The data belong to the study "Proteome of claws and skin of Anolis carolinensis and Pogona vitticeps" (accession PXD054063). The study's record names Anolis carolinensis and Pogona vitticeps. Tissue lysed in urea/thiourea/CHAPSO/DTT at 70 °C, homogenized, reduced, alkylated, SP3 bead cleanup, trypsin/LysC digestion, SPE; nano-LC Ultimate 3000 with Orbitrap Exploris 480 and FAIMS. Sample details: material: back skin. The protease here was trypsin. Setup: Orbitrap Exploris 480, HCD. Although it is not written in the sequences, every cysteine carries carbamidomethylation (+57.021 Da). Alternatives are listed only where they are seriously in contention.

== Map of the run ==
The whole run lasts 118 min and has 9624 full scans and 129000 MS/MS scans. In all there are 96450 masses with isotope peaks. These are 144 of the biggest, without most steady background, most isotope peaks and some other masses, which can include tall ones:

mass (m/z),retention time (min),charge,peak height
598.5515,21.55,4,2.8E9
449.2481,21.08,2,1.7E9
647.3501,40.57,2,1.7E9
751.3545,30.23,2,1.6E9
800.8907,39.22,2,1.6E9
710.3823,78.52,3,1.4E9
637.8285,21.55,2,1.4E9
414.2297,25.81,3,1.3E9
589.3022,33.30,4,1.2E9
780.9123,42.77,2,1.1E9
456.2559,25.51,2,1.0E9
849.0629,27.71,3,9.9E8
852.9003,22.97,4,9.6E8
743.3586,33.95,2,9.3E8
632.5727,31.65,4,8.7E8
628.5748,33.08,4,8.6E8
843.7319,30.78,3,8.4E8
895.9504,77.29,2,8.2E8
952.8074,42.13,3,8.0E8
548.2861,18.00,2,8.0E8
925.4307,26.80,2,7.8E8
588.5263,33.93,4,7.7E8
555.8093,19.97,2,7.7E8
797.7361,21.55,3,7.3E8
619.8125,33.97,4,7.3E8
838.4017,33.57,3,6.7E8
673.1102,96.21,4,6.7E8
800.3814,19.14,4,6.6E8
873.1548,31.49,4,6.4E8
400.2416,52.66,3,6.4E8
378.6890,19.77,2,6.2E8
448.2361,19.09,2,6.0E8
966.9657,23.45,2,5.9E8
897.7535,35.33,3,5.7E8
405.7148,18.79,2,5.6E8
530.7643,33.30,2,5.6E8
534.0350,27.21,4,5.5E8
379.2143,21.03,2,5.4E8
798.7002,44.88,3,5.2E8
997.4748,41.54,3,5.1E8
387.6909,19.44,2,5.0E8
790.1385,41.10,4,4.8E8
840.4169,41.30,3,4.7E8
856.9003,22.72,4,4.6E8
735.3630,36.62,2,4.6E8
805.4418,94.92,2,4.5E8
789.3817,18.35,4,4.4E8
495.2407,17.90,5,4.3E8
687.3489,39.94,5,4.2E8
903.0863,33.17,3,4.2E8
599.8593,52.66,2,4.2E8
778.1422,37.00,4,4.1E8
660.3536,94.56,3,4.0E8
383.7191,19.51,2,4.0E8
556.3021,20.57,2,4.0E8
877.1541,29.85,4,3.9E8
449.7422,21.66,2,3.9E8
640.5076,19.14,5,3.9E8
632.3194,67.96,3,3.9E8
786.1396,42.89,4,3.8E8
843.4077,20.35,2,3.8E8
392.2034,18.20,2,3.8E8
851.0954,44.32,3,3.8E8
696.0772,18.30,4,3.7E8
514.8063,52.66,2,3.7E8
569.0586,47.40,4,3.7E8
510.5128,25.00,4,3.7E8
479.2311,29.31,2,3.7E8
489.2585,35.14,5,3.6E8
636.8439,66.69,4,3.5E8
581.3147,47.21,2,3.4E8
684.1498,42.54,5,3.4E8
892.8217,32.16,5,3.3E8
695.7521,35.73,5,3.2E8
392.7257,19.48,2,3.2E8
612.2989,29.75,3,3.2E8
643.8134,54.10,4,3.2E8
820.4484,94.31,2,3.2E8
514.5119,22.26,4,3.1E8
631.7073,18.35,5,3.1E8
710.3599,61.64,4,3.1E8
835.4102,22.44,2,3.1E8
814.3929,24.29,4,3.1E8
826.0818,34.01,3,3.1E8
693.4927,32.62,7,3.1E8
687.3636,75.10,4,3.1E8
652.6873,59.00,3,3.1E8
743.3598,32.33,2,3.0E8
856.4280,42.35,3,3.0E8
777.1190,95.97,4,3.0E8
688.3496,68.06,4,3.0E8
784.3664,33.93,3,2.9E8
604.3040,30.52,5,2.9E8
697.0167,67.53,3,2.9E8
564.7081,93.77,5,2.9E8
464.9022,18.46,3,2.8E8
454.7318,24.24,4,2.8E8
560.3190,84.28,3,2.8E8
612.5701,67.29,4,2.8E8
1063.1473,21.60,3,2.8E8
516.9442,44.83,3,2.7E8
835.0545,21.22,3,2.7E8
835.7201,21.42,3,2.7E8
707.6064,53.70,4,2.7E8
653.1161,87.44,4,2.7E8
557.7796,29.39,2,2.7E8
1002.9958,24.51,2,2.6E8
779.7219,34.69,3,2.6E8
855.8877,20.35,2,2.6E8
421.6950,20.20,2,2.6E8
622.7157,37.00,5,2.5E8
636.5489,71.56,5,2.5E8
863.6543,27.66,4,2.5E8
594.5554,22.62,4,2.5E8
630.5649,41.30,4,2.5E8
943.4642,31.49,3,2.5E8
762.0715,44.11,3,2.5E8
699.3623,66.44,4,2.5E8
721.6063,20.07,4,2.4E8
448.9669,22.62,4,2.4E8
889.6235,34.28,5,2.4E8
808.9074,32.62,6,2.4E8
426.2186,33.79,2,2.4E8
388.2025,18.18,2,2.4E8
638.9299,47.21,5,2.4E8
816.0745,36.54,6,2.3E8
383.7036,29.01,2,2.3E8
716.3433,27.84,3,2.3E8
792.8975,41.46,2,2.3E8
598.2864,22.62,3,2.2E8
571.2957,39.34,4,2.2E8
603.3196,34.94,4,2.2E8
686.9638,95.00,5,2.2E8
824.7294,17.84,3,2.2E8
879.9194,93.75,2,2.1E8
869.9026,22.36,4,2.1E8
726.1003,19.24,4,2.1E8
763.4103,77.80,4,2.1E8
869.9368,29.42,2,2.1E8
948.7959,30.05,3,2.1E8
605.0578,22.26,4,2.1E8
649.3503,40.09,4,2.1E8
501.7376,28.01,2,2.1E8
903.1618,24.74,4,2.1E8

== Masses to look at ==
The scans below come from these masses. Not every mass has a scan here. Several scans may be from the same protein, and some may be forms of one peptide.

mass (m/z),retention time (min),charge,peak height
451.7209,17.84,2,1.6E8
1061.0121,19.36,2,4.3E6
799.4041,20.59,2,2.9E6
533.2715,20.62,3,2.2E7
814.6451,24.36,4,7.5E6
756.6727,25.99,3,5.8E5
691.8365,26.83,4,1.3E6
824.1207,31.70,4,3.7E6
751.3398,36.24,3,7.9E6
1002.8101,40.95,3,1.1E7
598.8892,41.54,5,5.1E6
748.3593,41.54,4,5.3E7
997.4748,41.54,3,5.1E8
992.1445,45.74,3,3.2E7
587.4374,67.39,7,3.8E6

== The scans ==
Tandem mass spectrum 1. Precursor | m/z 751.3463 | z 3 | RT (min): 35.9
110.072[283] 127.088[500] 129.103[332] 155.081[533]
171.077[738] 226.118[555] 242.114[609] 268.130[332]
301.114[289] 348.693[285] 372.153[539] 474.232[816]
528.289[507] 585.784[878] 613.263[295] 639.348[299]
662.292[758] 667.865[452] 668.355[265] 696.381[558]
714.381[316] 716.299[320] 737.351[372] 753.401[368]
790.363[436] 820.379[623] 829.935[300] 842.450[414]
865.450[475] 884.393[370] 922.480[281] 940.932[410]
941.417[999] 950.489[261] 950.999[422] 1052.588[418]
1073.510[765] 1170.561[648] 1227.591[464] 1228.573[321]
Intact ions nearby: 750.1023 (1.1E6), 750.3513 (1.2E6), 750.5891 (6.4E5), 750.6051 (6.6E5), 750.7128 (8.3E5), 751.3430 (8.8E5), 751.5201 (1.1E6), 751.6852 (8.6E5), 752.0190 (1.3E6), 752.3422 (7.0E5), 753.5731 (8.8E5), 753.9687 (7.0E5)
Peptide call: GDAGAP[Oxidation]GAP[Oxidation]GNQGPP[Oxidation]GLQGMP[Oxidation]GER
Assignment confidence: toss-up, 40%
Protein: Collagen alpha-1(I) chain isoform X1 (COL1A1, A0A6J0TM70), if the peptide is right
Interpreted peaks: 242.114: int GAP[Oxidation] | 268.130: int GPP[Oxidation] | 301.114: b4 | 372.153: b5 | 474.232: y4 | 585.784: y11++ | 613.263: b8 | 662.292: y6 | 790.363: y7 | 820.379: y16++ | 940.932: y19++ | 1073.510: y10 | 1170.561: y11 | 1227.591: y12

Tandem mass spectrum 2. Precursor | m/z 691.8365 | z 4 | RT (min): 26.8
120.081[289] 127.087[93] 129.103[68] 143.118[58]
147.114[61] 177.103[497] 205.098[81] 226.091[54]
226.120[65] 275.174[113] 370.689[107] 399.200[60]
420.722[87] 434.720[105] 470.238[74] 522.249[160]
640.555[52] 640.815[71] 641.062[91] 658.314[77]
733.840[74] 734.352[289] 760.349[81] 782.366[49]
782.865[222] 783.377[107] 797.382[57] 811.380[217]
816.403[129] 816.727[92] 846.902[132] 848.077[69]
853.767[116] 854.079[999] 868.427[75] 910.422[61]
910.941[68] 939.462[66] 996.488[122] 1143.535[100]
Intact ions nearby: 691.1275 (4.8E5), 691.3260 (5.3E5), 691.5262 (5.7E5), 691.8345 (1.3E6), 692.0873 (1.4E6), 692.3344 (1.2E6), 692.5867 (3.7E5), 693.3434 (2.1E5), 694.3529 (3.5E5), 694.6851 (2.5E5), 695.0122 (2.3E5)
Peptide call: GFP[Oxidation]GERGVQGAAGPP[Oxidation]GPRGANGSPGNDGAK
Assignment confidence: long shot, 30%
Protein: Collagen alpha-1(I) chain isoform X1 (COL1A1, A0A6J0TM70), if the peptide is right
Interpreted peaks: 120.081: immonium F | 129.103: y1-H2O | 147.114: y1 | 177.103: a2 | 205.098: b2 | 226.120: int AGP | 275.174: y3 | 522.249: y17+++ | 640.815: b14-NH3++ | 658.314: y7 | 734.352: b16++ | 782.865: b17++ | 797.382: y26+++ | 811.380: y18++ | 816.403: b8 | 846.902: y19++ | 854.079: y28+++ | 910.941: y21++ | 1143.535: b12

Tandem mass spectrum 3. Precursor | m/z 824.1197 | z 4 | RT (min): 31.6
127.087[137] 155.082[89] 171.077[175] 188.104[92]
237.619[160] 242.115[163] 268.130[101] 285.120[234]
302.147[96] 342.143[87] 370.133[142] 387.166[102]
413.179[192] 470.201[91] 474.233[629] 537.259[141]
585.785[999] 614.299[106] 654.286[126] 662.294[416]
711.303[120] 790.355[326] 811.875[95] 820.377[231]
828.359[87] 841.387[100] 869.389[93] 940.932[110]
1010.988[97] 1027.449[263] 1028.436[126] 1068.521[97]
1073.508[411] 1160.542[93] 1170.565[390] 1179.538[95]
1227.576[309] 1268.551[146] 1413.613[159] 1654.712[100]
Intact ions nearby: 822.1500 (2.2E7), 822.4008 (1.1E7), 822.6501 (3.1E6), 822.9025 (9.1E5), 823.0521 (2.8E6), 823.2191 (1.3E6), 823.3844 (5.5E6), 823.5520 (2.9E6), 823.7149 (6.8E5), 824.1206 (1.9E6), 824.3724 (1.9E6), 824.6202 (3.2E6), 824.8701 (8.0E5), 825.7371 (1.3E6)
Peptide call: GANGSP[Oxidation]GNDGAKGDAGAP[Oxidation]GAP[Oxidation]GNQGPP[Oxidation]GLQGMP[Oxidation]GER
Assignment confidence: long shot, 30%
Protein: Collagen alpha-1(I) chain isoform X1 (COL1A1, A0A6J0TM70), if the peptide is right
Interpreted peaks: 127.087: int GP-CO | 155.082: int GP | 171.077: int P[Oxidation]G | 237.619: y4++ | 242.115: int GAP[Oxidation] | 268.130: int GPP[Oxidation] | 285.120: int P[Oxidation]GN | 370.133: b5-NH3 | 387.166: b5 | 413.179: int P[Oxidation]GNQ | 470.201: int P[Oxidation]GNQG | 474.233: y4 | 537.259: y10++ | 585.785: y11++ | 614.299: y12++ | 662.294: y6 | 790.355: y7 | 811.875: y16-NH3++ | 820.377: y16++ | 940.932: y19++ | 1073.508: y10 | 1170.565: y11 | 1227.576: y12 | 1413.613: b17 | 1654.712: b20

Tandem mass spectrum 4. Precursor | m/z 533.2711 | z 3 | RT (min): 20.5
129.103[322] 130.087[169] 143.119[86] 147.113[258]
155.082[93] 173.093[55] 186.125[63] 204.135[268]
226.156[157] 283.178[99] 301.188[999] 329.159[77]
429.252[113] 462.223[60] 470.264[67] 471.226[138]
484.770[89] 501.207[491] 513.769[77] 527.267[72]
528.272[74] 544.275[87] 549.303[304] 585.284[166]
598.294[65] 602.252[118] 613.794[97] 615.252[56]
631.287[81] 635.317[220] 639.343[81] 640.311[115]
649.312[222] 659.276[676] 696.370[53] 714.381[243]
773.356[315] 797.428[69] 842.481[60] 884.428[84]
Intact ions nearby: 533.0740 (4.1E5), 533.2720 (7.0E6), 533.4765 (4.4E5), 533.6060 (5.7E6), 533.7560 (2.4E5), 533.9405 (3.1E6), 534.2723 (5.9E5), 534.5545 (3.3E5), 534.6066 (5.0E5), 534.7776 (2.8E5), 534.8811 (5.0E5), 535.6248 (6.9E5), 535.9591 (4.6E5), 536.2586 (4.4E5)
Peptide call: GDRGDTGPKGLDGAPGK
Assignment confidence: near certain, 99%
Protein: Collagen alpha-1(I) chain isoform X1 (COL1A1, A0A6J0TM70)
Interpreted peaks: 129.103: y1-H2O | 130.087: y1-NH3 | 147.113: y1 | 155.082: int GP | 186.125: y2-H2O | 204.135: y2 | 226.156: int PK | 283.178: y3-H2O | 301.188: y3 | 329.159: b3 | 462.223: b10-H2O++ | 470.264: y10++ | 471.226: b10++ | 501.207: b5 | 527.267: precursor-H2O+++ | 544.275: y6 | 549.303: y12++ | 585.284: b12++ | 602.252: b6 | 613.794: b13++ | 639.343: y7-H2O | 640.311: b14-H2O++ | 649.312: b14++ | 659.276: b7 | 696.370: y8-H2O | 714.381: y8 | 842.481: y9 | 884.428: b9

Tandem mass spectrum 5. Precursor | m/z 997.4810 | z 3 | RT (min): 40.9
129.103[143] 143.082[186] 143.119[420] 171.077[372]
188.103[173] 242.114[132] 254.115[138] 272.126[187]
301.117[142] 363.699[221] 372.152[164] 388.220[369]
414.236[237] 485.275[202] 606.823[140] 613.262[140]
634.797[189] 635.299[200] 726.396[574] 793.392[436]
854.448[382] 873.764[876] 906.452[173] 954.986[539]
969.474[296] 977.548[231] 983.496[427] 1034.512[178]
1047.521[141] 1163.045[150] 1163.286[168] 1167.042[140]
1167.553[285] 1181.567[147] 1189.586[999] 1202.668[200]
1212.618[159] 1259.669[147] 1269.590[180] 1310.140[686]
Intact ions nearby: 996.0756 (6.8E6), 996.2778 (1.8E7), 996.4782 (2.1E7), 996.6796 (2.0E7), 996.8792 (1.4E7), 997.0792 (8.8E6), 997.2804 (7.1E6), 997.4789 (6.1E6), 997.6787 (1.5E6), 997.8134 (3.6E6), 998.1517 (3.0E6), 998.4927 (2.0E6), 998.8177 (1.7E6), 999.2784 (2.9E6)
Peptide call: GDAGAP[Oxidation]GAP[Oxidation]GNQGPP[Oxidation]GLQGMP[Oxidation]GERGAAGLP[Oxidation]GAK
Assignment confidence: long shot, 30%
Other contenders: GDAGAP[Oxidation]GAP[Oxidation]GNQGPPGLQGM[Oxidation]P[Oxidation]GERGAAGLP[Oxidation]GAK (long shot, 5%)
Localization is not certain.
Protein: Collagen alpha-1(I) chain isoform X1 (COL1A1, A0A6J0TM70), if the peptide is right
Interpreted peaks under the best match: 129.103: y1-H2O | 242.114: int GAP[Oxidation] | 301.117: b4 | 372.152: b5 | 388.220: y4 | 606.823: y13++ | 613.262: b8 | 906.452: y19++ | 954.986: y20++ | 983.496: y21++ | 1047.521: y22++ | 1189.586: y25++ | 1310.140: y28++

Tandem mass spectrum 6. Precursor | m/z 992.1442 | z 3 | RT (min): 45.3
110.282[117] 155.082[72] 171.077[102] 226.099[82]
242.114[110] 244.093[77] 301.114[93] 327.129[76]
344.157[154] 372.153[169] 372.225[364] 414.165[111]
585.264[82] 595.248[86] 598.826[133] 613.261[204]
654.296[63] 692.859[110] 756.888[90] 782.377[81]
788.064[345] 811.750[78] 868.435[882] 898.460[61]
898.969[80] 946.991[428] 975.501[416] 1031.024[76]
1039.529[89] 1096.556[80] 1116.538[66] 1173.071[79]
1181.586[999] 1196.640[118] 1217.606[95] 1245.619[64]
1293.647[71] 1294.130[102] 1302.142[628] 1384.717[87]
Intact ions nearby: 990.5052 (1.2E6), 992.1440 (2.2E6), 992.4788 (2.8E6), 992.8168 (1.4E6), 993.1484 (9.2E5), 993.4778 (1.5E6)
Peptide call: GDAGAP[Oxidation]GAP[Oxidation]GNQGPP[Oxidation]GLQGMP[Oxidation]GERGAAGLPGAK
Assignment confidence: toss-up, 40%
Protein: Collagen alpha-1(I) chain isoform X1 (COL1A1, A0A6J0TM70), if the peptide is right
Interpreted peaks: 155.082: int GP | 171.077: int P[Oxidation]G | 242.114: int GAP[Oxidation] | 244.093: b3 | 301.114: b4 | 344.157: a5 | 372.153: b5 | 372.225: y4 | 585.264: a8 | 595.248: b8-H2O | 598.826: y13++ | 613.261: b8 | 692.859: y15++ | 756.888: y16++ | 898.460: y19++ | 898.969: y19++ iso1 | 946.991: y20++ | 975.501: y21++ | 1031.024: y22-NH3++ | 1039.529: y22++ | 1096.556: y23++ | 1116.538: y24-NH3++ | 1173.071: y25-NH3++ | 1181.586: y25++ | 1196.640: y13 | 1245.619: y27++ | 1302.142: y28++ | 1384.717: y15

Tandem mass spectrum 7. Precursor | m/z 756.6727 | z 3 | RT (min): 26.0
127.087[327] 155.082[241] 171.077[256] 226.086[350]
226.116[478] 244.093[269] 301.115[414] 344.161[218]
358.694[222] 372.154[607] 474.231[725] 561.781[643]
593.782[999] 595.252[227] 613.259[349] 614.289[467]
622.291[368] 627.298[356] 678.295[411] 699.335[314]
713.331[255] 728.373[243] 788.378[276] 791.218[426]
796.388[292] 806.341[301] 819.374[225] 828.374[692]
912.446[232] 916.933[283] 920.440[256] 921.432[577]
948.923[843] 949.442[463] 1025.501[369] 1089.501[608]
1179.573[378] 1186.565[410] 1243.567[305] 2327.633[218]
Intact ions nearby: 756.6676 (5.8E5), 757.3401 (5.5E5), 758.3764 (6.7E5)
Peptide call: GDAGAP[Oxidation]GAP[Oxidation]GNQGPP[Oxidation]GLQGM[Oxidation]P[Oxidation]GER
Assignment confidence: toss-up, 40%
Protein: Collagen alpha-1(I) chain isoform X1 (COL1A1, A0A6J0TM70), if the peptide is right
Interpreted peaks: 127.087: int GP-CO | 155.082: int GP | 171.077: int P[Oxidation]G | 226.086: b3-H2O | 244.093: b3 | 301.115: b4 | 344.161: y3-NH3 | 372.154: b5 | 474.231: y4 | 561.781: y11-CH4SO++ | 593.782: y11++ | 595.252: b8-H2O | 613.259: b8 | 614.289: y6-CH4SO | 622.291: y12++ | 678.295: y6 | 806.341: y7 | 819.374: y16-H2O++ | 828.374: y16++ | 916.933: y19-CH4SO++ | 948.923: y19++ | 1025.501: y10-CH4SO | 1089.501: y10 | 1179.573: y12-CH4SO | 1186.565: y11 | 1243.567: y12

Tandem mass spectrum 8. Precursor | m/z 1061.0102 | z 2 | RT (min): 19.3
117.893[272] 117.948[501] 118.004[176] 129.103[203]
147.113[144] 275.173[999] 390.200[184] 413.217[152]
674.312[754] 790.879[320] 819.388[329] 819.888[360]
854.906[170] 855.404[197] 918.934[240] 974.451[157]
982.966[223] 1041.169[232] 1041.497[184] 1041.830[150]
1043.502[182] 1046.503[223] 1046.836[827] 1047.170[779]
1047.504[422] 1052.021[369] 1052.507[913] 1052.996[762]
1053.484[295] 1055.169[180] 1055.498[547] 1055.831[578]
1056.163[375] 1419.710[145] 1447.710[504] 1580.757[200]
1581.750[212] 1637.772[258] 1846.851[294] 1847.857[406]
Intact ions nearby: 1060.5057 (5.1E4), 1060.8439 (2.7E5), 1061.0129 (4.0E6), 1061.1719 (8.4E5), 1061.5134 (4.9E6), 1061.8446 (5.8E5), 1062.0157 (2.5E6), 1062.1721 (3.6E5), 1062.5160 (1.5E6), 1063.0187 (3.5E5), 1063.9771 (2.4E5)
Peptide call: GVQGAAGPP[Oxidation]GPRGANGSP[Oxidation]GNDGAK
Assignment confidence: long shot, 30%
Protein: Collagen alpha-1(I) chain isoform X1 (COL1A1, A0A6J0TM70), if the peptide is right
Interpreted peaks: 129.103: a2 | 147.113: y1 | 275.173: y3 | 390.200: y4 | 413.217: b5 | 674.312: y7 | 790.879: y17++ | 819.388: y18++ | 819.888: y18++ iso1 | 854.906: y19++ | 855.404: y19++ iso1 | 918.934: y21++ | 974.451: y22-NH3++ | 982.966: y22++ | 1052.507: precursor-NH3++ | 1419.710: a17 | 1447.710: b17 | 1580.757: y17 | 1581.750: y17 iso1 | 1637.772: y18 | 1846.851: b21 | 1847.857: b21 iso1

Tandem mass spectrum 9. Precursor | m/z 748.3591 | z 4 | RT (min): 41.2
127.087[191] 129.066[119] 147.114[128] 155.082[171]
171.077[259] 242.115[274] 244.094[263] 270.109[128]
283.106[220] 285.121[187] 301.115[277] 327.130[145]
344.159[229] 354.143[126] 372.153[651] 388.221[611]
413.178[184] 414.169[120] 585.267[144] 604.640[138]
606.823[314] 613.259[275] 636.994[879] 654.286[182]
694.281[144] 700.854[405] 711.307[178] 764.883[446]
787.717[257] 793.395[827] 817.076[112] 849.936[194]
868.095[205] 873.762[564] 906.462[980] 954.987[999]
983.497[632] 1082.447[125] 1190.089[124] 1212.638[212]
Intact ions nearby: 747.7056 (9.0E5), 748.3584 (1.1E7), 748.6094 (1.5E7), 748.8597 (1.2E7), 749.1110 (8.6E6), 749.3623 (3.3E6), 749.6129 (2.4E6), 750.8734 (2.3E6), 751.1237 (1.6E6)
Peptide call: GDAGAP[Oxidation]GAP[Oxidation]GNQGPP[Oxidation]GLQGMP[Oxidation]GERGAAGLP[Oxidation]GAK
Assignment confidence: toss-up, 40%
Protein: Collagen alpha-1(I) chain isoform X1 (COL1A1, A0A6J0TM70), if the peptide is right
Interpreted peaks: 127.087: int GP-CO | 129.066: int AG | 147.114: y1 | 155.082: int GP | 171.077: int P[Oxidation]G | 242.115: int GAP[Oxidation] | 244.094: b3 | 283.106: b4-H2O | 285.121: int P[Oxidation]GN | 301.115: b4 | 344.159: a5 | 354.143: b5-H2O | 372.153: b5 | 388.221: y4 | 413.178: int P[Oxidation]GNQ | 585.267: a8 | 604.640: y19+++ | 606.823: y13++ | 613.259: b8 | 636.994: y20+++ | 700.854: y15++ | 764.883: y16++ | 793.395: y25+++ | 817.076: y26+++ | 849.936: y18++ | 873.762: y28+++ | 906.462: y19++ | 954.987: y20++ | 983.497: y21++ | 1082.447: b13 | 1212.638: y13

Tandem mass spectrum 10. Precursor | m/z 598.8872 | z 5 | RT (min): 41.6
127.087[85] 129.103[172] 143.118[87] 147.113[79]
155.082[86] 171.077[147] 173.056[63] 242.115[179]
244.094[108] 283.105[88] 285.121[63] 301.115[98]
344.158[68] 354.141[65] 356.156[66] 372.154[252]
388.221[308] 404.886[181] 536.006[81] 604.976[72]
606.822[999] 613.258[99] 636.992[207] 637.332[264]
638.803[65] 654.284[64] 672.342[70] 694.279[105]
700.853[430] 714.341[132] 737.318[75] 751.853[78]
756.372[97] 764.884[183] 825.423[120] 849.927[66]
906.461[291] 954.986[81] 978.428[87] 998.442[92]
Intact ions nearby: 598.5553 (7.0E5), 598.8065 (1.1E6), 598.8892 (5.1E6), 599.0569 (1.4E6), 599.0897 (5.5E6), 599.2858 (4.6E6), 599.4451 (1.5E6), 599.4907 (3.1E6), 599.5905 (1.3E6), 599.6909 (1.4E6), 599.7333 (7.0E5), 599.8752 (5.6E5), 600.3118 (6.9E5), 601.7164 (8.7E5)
Peptide call: GDAGAP[Oxidation]GAP[Oxidation]GNQGPP[Oxidation]GLQGMP[Oxidation]GERGAAGLP[Oxidation]GAK
Assignment confidence: long shot, 35%
Protein: Collagen alpha-1(I) chain isoform X1 (COL1A1, A0A6J0TM70), if the peptide is right
Interpreted peaks: 127.087: int GP-CO | 129.103: y1-H2O | 147.113: y1 | 155.082: int GP | 171.077: int P[Oxidation]G | 173.056: b2 | 242.115: int GAP[Oxidation] | 244.094: b3 | 283.105: b4-H2O | 285.121: int P[Oxidation]GN | 301.115: b4 | 344.158: a5 | 354.141: b5-H2O | 356.156: int AP[Oxidation]GN | 372.154: b5 | 388.221: y4 | 404.886: y13+++ | 606.822: y13++ | 613.258: b8 | 636.992: y20+++ | 637.332: y20+++ iso1 | 672.342: y14++ | 700.853: y15++ | 756.372: y16-NH3++ | 764.884: y16++ | 906.461: y19++ | 954.986: y20++

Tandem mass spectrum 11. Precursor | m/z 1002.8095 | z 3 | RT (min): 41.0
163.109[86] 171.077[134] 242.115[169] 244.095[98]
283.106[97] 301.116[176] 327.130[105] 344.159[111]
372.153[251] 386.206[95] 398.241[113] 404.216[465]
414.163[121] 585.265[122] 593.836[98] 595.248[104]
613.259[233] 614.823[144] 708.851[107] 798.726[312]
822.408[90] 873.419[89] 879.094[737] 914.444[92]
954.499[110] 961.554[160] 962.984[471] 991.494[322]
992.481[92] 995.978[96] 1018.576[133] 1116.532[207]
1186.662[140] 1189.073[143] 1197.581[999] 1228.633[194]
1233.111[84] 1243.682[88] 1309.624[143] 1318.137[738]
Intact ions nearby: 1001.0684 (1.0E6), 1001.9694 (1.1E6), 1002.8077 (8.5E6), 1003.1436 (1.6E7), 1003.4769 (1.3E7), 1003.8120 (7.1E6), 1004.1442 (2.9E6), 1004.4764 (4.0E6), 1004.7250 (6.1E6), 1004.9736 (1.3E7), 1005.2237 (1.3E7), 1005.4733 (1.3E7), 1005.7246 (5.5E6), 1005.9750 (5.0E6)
Peptide call: GDAGAP[Oxidation]GAP[Oxidation]GNQGPP[Oxidation]GLQGM[Oxidation]P[Oxidation]GERGAAGLP[Oxidation]GAK
Assignment confidence: long shot, 35%
Protein: Collagen alpha-1(I) chain isoform X1 (COL1A1, A0A6J0TM70), if the peptide is right
Interpreted peaks: 171.077: int P[Oxidation]G | 242.115: int GAP[Oxidation] | 244.095: b3 | 283.106: b4-H2O | 301.116: b4 | 344.159: a5 | 372.153: b5 | 585.265: a8 | 595.248: b8-H2O | 613.259: b8 | 708.851: y15++ | 962.984: y20++ | 991.494: y21++ | 1189.073: y25-NH3++ | 1197.581: y25++ | 1233.111: y26++ | 1309.624: y28-NH3++ | 1318.137: y28++

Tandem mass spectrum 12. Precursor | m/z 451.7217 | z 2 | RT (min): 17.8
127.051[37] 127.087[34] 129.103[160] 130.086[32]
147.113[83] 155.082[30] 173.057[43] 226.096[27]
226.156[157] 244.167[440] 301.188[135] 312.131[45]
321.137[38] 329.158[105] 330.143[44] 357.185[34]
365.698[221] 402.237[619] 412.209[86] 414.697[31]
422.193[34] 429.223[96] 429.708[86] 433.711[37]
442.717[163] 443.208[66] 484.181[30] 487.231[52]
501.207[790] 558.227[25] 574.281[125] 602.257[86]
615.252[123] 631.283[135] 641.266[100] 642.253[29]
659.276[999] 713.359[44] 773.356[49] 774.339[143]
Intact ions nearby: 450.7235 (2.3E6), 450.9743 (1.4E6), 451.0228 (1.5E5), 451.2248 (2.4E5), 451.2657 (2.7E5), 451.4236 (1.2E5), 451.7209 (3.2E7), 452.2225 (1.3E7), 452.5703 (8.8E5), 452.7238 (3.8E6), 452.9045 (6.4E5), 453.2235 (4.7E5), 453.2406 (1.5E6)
Relative to scan 4, this peptide measures about 695.36 Da lighter. Shared peaks include scan 4's b3, b5, b6, b7 and y1.
Peptide call: GDRGDTGPK
Assignment confidence: near certain, 99%
Protein: Collagen alpha-1(I) chain isoform X1 (COL1A1, A0A6J0TM70)
Interpreted peaks: 127.087: int GP-CO | 129.103: y1-H2O | 130.086: y1-NH3 | 147.113: y1 | 155.082: int GP | 173.057: b2 | 226.156: y2-H2O | 244.167: y2 | 301.188: y3 | 312.131: b3-NH3 | 321.137: b7-H2O++ | 329.158: b3 | 330.143: b7++ | 357.185: y7-NH3++ | 365.698: y7++ | 402.237: y4 | 414.697: y8-NH3++ | 442.717: precursor-H2O++ | 443.208: precursor-NH3++ | 484.181: b5-NH3 | 501.207: b5 | 574.281: y6 | 602.257: b6 | 631.283: a7 | 641.266: b7-H2O | 642.253: b7-NH3 | 659.276: b7 | 713.359: y7-NH3

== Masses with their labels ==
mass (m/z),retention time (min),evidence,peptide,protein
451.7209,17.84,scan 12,GDRGDTGPK,COL1A1
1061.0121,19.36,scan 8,GVQGAAGPP[Oxidation]GPRGANGSP[Oxidation]GNDGAK (only a guess),"COL1A1, if the peptide is right"
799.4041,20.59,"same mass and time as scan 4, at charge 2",GDRGDTGPKGLDGAPGK,COL1A1
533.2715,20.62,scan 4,GDRGDTGPKGLDGAPGK,COL1A1
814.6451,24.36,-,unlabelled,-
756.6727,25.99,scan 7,GDAGAP[Oxidation]GAP[Oxidation]GNQGPP[Oxidation]GLQGM[Oxidation]P[Oxidation]GER (only a guess),"COL1A1, if the peptide is right"
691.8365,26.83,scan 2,GFP[Oxidation]GERGVQGAAGPP[Oxidation]GPRGANGSPGNDGAK (only a guess),"COL1A1, if the peptide is right"
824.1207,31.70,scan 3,GANGSP[Oxidation]GNDGAKGDAGAP[Oxidation]GAP[Oxidation]GNQGPP[Oxidation]GLQGMP[Oxidation]GER (only a guess),"COL1A1, if the peptide is right"
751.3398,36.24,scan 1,GDAGAP[Oxidation]GAP[Oxidation]GNQGPP[Oxidation]GLQGMP[Oxidation]GER (only a guess),"COL1A1, if the peptide is right"
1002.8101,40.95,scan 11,GDAGAP[Oxidation]GAP[Oxidation]GNQGPP[Oxidation]GLQGM[Oxidation]P[Oxidation]GERGAAGLP[Oxidation]GAK (only a guess),"COL1A1, if the peptide is right"
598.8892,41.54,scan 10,GDAGAP[Oxidation]GAP[Oxidation]GNQGPP[Oxidation]GLQGMP[Oxidation]GERGAAGLP[Oxidation]GAK (only a guess),"COL1A1, if the peptide is right"
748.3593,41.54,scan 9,GDAGAP[Oxidation]GAP[Oxidation]GNQGPP[Oxidation]GLQGMP[Oxidation]GERGAAGLP[Oxidation]GAK (only a guess),"COL1A1, if the peptide is right"
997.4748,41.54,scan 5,GDAGAP[Oxidation]GAP[Oxidation]GNQGPP[Oxidation]GLQGMP[Oxidation]GERGAAGLP[Oxidation]GAK (only a guess),"COL1A1, if the peptide is right"
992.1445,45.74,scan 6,GDAGAP[Oxidation]GAP[Oxidation]GNQGPP[Oxidation]GLQGMP[Oxidation]GERGAAGLPGAK (only a guess),"COL1A1, if the peptide is right"
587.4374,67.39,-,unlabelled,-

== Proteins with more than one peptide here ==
- Scans 4 and 12: 2 peptides of Collagen alpha-1(I) chain isoform X1 (COL1A1, A0A6J0TM70). These scans cover residues 733-749 of its 1453 residues. Scans 1, 2, 3, 5, 6, 7, 8, 9, 10 and 11 may belong here too.